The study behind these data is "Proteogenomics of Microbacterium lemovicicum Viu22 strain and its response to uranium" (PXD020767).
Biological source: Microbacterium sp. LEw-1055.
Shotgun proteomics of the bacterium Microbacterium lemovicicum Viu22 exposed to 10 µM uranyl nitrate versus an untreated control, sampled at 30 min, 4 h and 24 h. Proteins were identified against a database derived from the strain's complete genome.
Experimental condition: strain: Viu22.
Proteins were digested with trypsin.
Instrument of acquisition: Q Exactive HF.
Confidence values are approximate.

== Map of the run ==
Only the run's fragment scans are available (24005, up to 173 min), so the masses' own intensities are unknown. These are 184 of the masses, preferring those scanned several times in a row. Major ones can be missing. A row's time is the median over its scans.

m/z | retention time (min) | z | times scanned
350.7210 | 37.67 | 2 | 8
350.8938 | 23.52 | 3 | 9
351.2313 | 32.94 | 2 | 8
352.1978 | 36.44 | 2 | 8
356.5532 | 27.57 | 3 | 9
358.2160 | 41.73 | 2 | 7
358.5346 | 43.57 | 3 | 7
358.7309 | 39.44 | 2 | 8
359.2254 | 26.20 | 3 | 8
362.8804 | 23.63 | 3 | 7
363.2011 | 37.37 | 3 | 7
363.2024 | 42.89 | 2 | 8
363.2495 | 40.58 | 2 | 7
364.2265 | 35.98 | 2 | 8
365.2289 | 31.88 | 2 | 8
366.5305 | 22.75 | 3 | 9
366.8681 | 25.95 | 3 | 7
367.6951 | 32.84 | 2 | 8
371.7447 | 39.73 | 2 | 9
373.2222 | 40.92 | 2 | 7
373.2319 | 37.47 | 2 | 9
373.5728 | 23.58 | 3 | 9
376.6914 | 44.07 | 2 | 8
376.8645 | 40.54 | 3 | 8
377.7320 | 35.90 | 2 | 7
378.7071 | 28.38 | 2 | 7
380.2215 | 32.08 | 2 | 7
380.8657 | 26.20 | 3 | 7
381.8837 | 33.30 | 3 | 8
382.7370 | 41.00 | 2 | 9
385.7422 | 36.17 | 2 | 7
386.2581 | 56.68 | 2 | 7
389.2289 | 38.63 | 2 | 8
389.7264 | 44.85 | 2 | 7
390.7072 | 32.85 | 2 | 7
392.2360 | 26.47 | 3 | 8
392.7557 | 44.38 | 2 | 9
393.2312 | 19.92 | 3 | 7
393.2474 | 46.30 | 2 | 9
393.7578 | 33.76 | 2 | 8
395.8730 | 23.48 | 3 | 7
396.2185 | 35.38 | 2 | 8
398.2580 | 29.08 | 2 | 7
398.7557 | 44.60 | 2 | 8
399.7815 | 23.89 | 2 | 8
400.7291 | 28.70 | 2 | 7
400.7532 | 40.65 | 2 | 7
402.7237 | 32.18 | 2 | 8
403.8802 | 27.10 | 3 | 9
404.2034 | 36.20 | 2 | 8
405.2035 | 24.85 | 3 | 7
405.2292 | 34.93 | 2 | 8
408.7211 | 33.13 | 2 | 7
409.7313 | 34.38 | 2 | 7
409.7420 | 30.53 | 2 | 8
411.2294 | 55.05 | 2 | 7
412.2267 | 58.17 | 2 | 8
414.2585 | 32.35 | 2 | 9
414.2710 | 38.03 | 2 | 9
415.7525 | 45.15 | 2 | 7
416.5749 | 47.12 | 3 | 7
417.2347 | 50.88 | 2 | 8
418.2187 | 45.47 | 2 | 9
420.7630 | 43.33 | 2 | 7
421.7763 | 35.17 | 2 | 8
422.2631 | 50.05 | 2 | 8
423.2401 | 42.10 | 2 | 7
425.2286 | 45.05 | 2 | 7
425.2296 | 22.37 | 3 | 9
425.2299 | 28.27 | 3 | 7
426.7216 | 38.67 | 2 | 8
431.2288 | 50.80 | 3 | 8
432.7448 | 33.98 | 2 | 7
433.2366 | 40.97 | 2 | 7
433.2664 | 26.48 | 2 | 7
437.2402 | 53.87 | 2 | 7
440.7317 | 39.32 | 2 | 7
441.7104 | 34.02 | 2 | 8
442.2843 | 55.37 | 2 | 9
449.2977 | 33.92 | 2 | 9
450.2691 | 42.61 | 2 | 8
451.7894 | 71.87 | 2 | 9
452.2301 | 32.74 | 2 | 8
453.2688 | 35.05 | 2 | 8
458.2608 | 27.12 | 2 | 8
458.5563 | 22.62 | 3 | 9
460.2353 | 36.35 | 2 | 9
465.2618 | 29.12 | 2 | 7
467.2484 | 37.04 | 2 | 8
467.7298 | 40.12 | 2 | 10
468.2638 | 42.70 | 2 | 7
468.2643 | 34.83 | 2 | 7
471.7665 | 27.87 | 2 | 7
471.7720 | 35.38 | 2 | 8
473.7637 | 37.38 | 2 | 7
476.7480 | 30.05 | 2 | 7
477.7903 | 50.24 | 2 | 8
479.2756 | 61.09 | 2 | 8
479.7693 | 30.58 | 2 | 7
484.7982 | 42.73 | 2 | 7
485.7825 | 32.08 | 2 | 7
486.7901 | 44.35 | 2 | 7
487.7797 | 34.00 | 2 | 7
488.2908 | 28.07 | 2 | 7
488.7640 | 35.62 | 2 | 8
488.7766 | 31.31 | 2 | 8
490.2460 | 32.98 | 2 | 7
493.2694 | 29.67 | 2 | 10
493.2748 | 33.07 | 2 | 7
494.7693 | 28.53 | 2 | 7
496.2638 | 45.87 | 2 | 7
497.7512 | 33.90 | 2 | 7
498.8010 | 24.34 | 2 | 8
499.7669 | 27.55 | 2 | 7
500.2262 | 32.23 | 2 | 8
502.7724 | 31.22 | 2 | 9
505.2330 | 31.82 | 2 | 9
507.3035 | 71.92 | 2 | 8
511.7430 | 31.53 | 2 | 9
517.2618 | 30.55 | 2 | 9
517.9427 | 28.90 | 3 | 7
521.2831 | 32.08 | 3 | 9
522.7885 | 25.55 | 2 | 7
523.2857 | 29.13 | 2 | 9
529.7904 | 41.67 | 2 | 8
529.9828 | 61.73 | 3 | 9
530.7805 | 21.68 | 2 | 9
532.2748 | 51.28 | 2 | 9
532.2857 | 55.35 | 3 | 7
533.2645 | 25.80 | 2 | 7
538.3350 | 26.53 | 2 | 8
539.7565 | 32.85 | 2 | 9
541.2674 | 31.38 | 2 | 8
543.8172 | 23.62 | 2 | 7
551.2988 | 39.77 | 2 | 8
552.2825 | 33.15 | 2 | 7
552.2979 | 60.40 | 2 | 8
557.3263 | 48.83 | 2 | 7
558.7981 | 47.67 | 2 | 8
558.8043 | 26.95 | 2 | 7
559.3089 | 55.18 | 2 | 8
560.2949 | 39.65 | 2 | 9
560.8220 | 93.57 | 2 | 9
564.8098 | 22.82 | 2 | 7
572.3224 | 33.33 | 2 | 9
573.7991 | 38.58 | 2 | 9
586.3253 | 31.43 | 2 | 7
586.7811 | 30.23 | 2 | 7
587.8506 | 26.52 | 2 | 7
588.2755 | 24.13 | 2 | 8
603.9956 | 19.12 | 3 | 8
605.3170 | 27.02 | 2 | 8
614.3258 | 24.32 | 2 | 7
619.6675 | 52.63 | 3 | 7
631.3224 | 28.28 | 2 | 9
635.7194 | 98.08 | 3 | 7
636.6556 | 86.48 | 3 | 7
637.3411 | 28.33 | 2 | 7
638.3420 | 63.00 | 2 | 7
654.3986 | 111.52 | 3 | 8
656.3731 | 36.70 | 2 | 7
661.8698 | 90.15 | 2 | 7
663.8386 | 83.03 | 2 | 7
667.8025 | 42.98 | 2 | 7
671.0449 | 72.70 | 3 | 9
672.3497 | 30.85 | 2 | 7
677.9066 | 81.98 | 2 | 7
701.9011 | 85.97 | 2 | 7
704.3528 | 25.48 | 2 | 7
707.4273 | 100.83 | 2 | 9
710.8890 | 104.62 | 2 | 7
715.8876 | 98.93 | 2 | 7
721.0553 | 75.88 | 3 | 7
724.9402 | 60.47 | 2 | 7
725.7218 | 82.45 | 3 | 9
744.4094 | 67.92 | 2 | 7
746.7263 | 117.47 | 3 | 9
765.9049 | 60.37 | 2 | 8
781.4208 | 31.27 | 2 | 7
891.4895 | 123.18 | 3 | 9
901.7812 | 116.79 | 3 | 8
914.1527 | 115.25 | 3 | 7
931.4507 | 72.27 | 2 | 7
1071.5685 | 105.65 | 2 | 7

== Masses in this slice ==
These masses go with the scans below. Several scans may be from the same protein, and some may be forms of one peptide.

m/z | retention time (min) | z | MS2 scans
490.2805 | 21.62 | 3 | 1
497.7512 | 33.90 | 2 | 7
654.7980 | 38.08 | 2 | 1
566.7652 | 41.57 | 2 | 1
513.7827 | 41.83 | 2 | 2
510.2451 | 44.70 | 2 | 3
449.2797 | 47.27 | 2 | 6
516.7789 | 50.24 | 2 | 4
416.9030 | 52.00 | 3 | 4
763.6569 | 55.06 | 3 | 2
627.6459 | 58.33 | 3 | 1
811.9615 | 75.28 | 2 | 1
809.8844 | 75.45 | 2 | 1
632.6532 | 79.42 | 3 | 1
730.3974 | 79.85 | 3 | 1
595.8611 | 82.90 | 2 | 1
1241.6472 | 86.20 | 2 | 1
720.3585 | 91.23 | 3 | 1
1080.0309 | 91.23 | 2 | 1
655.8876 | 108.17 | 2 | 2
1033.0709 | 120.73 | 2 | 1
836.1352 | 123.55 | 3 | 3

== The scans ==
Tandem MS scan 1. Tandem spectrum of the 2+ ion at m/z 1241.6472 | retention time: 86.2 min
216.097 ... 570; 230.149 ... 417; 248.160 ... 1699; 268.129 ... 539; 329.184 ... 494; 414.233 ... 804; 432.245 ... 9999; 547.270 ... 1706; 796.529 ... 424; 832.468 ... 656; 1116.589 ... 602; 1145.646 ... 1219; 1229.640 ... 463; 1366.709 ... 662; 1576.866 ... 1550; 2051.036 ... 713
Putative peptide: TGGIETFEAPIHISNVAVVDPSTK, high, 90%
Fragment matches:
216.10  b3
230.15  y2-18
248.16  y2
329.18  b4
414.23  y4-18
432.25  y4
547.27  y5
1116.59  y11
1366.71  b13
1576.87  y15
2051.04  b20

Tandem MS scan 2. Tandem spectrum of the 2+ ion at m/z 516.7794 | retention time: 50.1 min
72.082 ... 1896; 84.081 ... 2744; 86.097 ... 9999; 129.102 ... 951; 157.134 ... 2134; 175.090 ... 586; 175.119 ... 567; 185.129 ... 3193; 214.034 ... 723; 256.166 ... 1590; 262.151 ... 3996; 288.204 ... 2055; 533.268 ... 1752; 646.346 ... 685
Putative peptide: IAAMLGVDSR, very high, 99%
Fragment matches:
72.08  Imm-V
86.10  Imm-L/I
157.13  a2
175.12  y1
185.13  b2
256.17  b3
262.15  y2
533.27  y5
646.35  y6

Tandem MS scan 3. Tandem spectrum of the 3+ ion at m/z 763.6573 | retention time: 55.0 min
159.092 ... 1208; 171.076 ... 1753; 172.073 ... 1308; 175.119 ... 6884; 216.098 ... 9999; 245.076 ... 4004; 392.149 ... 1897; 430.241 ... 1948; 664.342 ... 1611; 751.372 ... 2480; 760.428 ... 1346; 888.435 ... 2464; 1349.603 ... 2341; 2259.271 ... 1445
Putative peptide: TNMDEFAMGSSTEHSAYGPTR, high, 90%
Fragment matches:
175.12  y1
216.10  b2
245.08  internal DE
430.24  y4
664.34  y6
751.37  y7
888.44  y8
1349.60  y13

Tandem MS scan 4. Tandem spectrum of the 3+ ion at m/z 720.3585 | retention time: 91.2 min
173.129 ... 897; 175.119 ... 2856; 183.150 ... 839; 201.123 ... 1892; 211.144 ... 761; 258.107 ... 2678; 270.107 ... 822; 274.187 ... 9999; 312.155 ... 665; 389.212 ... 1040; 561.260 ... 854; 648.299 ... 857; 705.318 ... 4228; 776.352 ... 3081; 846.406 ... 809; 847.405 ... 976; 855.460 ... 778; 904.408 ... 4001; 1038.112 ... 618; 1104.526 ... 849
Putative peptide: AADAGGISLVAESIGAAGSGDDVR, very high, 99%
Fragment matches:
173.13  internal IS-28
175.12  y1
201.12  internal IS
258.11  b3
274.19  y2
389.21  y3
561.26  y5
648.30  y6
705.32  y7
776.35  y8
847.41  y9
855.46  b10
904.41  y10
1104.53  y12

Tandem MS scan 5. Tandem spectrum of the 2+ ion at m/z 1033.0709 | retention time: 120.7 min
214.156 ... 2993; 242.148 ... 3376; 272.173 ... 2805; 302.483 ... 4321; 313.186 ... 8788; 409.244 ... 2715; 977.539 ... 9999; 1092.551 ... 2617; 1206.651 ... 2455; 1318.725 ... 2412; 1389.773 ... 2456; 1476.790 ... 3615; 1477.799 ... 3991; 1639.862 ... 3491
Putative peptide: QLALYSALIDAGVTTYIPR, very high, 99%
Fragment matches:
214.16  a2
242.15  b2
272.17  y2
313.19  b3
409.24  b4-17
977.54  y9
1092.55  y10
1318.73  y12
1389.77  y13
1476.79  y14
1477.80  y14+i
1639.86  y15

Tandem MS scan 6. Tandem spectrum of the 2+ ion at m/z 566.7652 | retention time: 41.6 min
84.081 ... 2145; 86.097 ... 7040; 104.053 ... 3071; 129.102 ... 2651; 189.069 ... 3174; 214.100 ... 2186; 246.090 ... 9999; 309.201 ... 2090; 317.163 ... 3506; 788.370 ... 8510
Putative peptide: MGGVPVDNMGR, high, 90%
Fragment matches:
104.05  Imm-M
189.07  b2
246.09  b3
788.37  y7

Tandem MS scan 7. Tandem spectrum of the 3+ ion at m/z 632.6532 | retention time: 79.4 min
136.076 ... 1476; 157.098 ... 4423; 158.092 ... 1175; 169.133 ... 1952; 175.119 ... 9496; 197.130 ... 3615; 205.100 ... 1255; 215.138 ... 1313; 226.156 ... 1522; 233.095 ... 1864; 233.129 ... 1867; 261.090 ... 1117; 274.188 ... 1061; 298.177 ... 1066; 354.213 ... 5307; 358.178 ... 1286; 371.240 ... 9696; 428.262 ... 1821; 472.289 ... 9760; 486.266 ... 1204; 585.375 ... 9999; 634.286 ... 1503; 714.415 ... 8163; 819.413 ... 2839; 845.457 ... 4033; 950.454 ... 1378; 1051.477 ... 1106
Putative peptide: KPPYFEGMTMELTPVR, very high, 99%
Fragment matches:
136.08  Imm-Y
158.09  y1-17
169.13  internal PV-28
175.12  y1
197.13  internal PV
205.10  internal MT-28
215.14  internal LT
226.16  b2
233.10  internal MT
261.09  internal ME
274.19  y2
298.18  internal TPV
354.21  y3-17
358.18  internal PPY
371.24  y3
472.29  y4
486.27  b4
585.38  y5
634.29  internal PPYFE
714.42  y6
819.41  b7
845.46  y7
950.45  b8
1051.48  b9

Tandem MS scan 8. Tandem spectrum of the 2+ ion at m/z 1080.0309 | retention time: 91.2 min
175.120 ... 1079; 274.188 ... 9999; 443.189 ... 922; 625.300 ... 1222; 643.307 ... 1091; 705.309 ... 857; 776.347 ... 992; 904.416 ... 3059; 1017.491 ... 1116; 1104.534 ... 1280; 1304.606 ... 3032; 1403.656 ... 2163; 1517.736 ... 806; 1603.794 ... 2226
The same neutral mass as scan 4, in a different charge state and at about the same time. Shared peaks include that scan's y1, y2, y7, y8, y10 and y12.
Putative peptide: AADAGGISLVAESIGAAGSGDDVR, very high, 99%
Fragment matches:
175.12  y1
274.19  y2
443.19  b6
625.30  b8-18
643.31  b8
705.31  y7
776.35  y8
904.42  y10
1017.49  y11
1104.53  y12
1304.61  y14
1403.66  y15
1603.79  y17

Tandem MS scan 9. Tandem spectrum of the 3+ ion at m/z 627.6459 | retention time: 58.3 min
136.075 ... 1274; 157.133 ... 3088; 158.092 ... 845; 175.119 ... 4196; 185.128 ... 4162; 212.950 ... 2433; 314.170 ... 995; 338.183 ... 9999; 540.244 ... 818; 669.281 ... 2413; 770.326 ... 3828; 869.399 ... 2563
Putative peptide: LAEVSPATGSVVTESDYR, high, 90%
Fragment matches:
136.08  Imm-Y
157.13  a2
158.09  y1-17
175.12  y1
185.13  b2
314.17  b3
338.18  y2
540.24  y4
669.28  y5
770.33  y6
869.40  y7

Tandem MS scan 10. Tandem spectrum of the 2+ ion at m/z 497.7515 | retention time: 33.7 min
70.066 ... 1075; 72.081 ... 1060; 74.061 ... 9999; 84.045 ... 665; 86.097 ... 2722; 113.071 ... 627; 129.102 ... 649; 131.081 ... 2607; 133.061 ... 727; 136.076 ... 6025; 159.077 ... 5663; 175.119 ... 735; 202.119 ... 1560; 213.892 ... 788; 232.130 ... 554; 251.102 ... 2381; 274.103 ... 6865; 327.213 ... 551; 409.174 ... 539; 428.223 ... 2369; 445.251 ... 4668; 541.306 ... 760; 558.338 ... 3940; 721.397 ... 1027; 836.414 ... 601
Putative peptide: TGDYLGRVN, very high, 99%
Fragment matches:
72.08  Imm-V
74.06  a1
86.10  Imm-L/I
131.08  a2
133.06  y1
136.08  Imm-Y
159.08  b2
232.13  y2
274.10  b3
327.21  internal LGR
428.22  y4-17
445.25  y4
541.31  y5-17
558.34  y5
721.40  y6
836.41  y7

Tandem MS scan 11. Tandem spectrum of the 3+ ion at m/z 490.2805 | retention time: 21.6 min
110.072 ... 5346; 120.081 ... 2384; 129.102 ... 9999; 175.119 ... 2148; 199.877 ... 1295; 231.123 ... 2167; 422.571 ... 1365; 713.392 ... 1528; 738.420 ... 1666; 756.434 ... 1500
Putative peptide: KAGVTGAQPSVQAVR, low, 60%
Fragment matches:
120.08  b3-18(2+)
175.12  y1
713.39  b8
738.42  y7-18
756.43  y7

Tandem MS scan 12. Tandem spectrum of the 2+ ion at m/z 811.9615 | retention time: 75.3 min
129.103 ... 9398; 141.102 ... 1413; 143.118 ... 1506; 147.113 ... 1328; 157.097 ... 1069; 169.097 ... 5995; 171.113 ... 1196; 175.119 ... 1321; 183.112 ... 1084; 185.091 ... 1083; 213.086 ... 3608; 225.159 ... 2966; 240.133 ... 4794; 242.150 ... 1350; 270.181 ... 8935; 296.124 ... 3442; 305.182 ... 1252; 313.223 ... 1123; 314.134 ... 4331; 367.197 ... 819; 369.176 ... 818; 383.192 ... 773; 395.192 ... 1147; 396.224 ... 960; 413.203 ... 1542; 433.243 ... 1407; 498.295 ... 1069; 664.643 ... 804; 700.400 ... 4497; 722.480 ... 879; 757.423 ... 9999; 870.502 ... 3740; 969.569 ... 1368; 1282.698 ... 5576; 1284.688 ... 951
Putative peptide: VGIAPDTVLGPGLQSAK, very high, 99%
Fragment matches:
129.10  a2
141.10  internal AP-28
143.12  internal GI-28
147.11  y1
157.10  b2
169.10  internal AP
171.11  internal GI
185.09  internal PD-28
213.09  internal PD
242.15  internal LQ
270.18  b3
296.12  internal PDT-18
305.18  y3
314.13  internal PDT
396.22  internal PGLQ
413.20  internal PDTV
433.24  y4
700.40  y7
757.42  y8
870.50  y9
969.57  y10
1282.70  y13

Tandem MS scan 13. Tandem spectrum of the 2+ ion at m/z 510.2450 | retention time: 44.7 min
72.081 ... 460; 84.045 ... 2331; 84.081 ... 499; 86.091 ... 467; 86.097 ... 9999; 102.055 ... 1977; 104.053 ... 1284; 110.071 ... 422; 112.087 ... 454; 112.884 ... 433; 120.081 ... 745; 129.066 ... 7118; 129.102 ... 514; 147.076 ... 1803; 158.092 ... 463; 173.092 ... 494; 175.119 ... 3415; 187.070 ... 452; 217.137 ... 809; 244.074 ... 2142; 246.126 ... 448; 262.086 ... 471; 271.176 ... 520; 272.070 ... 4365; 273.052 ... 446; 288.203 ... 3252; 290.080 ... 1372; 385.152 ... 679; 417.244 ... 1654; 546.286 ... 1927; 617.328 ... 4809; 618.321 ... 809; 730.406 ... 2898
Putative peptide: EC[Carbamidomethyl]LAEELR, very high, 99%
Source protein: OpcA protein (NS220_03865, A0A147EZU4, Microbacterium testaceum)
Fragment matches:
84.05  Imm-E-18
86.10  Imm-L/I
102.06  a1
112.09  Imm-R-17
158.09  y1-17
175.12  y1
262.09  a2
271.18  y2-17
272.07  b2-18
288.20  y2
290.08  b2
385.15  b3-18
417.24  y3
546.29  y4
617.33  y5
730.41  y6

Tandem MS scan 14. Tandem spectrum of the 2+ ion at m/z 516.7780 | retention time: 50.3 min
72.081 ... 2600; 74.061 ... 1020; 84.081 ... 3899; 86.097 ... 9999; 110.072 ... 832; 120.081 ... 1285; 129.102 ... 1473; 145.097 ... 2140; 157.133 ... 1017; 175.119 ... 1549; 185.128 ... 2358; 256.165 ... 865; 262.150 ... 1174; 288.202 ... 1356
Same precursor as scan 2 and at about the same time. The peaks in common include that scan's b2, b3, y1 and y2.
Putative peptide: IAAMLGVDSR, high, 90%
Fragment matches:
72.08  Imm-V
86.10  Imm-L/I
157.13  a2
175.12  y1
185.13  b2
256.17  b3
262.15  y2

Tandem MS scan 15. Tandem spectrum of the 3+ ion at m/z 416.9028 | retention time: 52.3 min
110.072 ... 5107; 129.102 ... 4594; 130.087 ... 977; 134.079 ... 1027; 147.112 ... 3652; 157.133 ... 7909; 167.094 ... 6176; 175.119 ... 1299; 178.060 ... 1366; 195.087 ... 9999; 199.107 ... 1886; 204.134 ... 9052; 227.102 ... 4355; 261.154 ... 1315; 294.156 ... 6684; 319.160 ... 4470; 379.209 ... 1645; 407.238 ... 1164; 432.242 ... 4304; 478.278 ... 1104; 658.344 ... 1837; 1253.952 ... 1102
Putative peptide: no confident match

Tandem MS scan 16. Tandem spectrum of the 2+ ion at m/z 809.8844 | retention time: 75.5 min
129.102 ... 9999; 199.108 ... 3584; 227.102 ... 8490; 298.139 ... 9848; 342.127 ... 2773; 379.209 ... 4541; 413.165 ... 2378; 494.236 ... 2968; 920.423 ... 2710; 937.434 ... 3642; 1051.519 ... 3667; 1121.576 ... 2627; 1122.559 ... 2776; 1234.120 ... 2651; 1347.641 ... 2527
Putative peptide: GVDPEAIQTVDDFGR, high, 90%
Fragment matches:
129.10  a2
199.11  internal PE-28
227.10  internal PE
298.14  internal PEA
342.13  internal DPE
379.21  y3
413.17  internal DPEA
494.24  y4
920.42  y8-17
937.43  y8
1121.58  y10
1347.64  y12

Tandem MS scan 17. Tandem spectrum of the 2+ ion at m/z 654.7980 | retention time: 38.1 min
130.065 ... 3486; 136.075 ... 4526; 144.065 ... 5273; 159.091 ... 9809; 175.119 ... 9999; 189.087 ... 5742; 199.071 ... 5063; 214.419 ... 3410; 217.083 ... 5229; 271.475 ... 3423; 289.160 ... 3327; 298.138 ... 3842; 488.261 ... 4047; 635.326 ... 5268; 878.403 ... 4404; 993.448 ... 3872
Putative peptide: DTVDQDFAQNR, high, 90%
Source protein: DNA 3'-5' helicase (DC432_05975, A0A2T7WQJ0, Microbacterium testaceum)
Fragment matches:
175.12  y1
189.09  a2
199.07  b2-18
217.08  b2
289.16  y2
298.14  b3-18
488.26  y4
635.33  y5
878.40  y7
993.45  y8

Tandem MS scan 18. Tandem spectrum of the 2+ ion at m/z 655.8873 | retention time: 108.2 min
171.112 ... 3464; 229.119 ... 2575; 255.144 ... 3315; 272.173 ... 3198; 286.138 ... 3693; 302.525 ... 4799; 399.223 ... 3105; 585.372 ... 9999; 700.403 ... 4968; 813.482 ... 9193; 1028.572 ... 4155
Putative peptide: LGIDVLDTVLPR, very high, 98%
Fragment matches:
171.11  b2
229.12  internal ID
255.14  y2-17
272.17  y2
286.14  internal GID
399.22  b4
585.37  y5
700.40  y6
813.48  y7

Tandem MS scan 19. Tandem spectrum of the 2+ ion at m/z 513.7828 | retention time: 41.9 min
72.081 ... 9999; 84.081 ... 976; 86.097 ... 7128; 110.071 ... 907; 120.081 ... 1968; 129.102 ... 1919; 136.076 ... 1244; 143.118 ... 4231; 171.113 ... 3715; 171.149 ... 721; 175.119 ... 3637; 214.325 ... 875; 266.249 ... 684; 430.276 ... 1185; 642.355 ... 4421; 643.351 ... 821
Putative peptide: VAVDPDLAAR, high, 90%
Fragment matches:
72.08  Imm-V
86.10  Imm-L/I
143.12  a2
171.11  b2
175.12  y1
430.28  y4
642.36  y6

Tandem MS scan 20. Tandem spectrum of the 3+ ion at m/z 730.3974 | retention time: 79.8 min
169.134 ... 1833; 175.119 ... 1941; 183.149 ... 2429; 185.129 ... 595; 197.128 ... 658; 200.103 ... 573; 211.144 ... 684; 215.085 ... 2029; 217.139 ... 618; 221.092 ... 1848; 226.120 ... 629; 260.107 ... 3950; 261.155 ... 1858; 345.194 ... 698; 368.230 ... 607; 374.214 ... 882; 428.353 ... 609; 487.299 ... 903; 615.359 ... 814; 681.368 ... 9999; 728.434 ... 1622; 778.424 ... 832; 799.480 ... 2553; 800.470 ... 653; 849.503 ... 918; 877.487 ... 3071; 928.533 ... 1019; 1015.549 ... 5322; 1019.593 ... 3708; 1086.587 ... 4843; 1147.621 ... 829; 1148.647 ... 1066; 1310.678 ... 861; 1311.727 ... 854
Putative peptide: no reliable match

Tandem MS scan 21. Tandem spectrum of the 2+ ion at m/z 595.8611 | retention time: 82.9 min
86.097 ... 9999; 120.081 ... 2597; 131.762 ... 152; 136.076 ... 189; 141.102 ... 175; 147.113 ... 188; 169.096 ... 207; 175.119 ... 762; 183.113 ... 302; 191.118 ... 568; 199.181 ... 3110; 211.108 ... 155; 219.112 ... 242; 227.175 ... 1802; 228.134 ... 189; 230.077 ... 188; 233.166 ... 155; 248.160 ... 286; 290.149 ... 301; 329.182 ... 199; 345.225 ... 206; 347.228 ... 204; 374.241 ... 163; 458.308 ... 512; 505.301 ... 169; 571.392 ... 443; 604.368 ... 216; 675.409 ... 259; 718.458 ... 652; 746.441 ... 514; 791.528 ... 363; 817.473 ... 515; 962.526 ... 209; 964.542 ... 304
Putative peptide: ILFAAAVSAVTK, very high, 99%
Source protein: F420-0--gamma-glutamyl ligase (RSA3_13130, A0A147F5J5, Microbacterium testaceum)
Fragment matches:
86.10  Imm-L/I
120.08  Imm-F
147.11  y1
191.12  internal FA-28
199.18  a2
219.11  internal FA
227.18  b2
248.16  y2
290.15  internal FAA
329.18  internal AAVS
347.23  y3
374.24  b3
505.30  y5
604.37  y6
675.41  y7
746.44  y8
817.47  y9
964.54  y10
Probably co-isolated: INDEFLLAVR (2+, m/z 595.33): y1 175.12, b2 228.13, y3 345.23, y4 458.31, y5 571.39, y6 718.46, y8 962.53

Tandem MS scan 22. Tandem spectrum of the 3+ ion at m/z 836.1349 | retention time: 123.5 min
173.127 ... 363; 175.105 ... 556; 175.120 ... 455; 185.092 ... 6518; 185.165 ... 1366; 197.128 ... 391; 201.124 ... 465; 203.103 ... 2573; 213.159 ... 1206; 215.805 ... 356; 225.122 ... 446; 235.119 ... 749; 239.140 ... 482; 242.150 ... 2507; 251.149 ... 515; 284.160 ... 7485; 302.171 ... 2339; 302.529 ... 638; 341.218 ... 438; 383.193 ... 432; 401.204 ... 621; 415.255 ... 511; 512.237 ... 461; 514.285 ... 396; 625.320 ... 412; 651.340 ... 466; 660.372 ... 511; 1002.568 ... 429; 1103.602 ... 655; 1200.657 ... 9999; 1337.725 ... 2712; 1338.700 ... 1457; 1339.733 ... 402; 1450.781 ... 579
Putative peptide: TTVLQLADTLLHPTSGVVSVLGER, high, 90%
Fragment matches:
173.13  internal TV-28
175.11  a2
175.12  y1
185.09  b2-18
185.17  internal VL-28
201.12  internal TV
203.10  b2
213.16  internal VL
235.12  internal HP
242.15  internal LQ
251.15  internal LH
284.16  b3-18
302.17  b3
341.22  internal VLQ
401.20  internal LADT
415.26  b4
660.37  y6
1002.57  y10
1103.60  y11
1200.66  y12
1337.73  y13
1450.78  y14

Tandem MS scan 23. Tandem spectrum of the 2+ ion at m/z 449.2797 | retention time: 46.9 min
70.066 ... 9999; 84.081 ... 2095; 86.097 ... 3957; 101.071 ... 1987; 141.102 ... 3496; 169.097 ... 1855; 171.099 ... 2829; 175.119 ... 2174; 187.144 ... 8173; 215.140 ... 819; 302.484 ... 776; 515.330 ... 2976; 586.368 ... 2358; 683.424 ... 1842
Putative peptide: TLPAGVALR, very high, 99%
Fragment matches:
70.07  Imm-P
86.10  Imm-L/I
141.10  internal PA-28
169.10  internal PA
175.12  y1
187.14  a2
215.14  b2
515.33  y5
586.37  y6
683.42  y7

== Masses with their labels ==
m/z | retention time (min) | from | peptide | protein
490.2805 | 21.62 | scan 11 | KAGVTGAQPSVQAVR (uncertain) | -
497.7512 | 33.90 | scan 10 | TGDYLGRVN | -
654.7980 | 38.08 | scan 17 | DTVDQDFAQNR | DNA 3'-5' helicase (A0A2T7WQJ0)
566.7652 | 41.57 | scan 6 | MGGVPVDNMGR | -
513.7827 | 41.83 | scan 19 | VAVDPDLAAR | -
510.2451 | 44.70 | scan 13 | EC[Carbamidomethyl]LAEELR | OpcA protein (A0A147EZU4)
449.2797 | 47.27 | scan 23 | TLPAGVALR | -
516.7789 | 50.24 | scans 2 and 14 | IAAMLGVDSR | -
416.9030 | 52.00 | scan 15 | unknown | -
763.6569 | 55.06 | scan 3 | TNMDEFAMGSSTEHSAYGPTR | -
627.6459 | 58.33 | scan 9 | LAEVSPATGSVVTESDYR | -
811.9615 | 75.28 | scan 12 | VGIAPDTVLGPGLQSAK | -
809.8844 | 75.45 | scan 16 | GVDPEAIQTVDDFGR | -
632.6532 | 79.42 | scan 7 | KPPYFEGMTMELTPVR | -
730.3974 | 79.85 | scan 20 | unknown | -
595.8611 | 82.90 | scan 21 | ILFAAAVSAVTK | F420-0--gamma-glutamyl ligase (A0A147F5J5)
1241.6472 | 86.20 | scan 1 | TGGIETFEAPIHISNVAVVDPSTK | -
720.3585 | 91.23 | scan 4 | AADAGGISLVAESIGAAGSGDDVR | -
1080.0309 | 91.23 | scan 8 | AADAGGISLVAESIGAAGSGDDVR | -
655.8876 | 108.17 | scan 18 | LGIDVLDTVLPR | -
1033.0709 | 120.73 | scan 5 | QLALYSALIDAGVTTYIPR | -
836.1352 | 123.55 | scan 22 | TTVLQLADTLLHPTSGVVSVLGER | -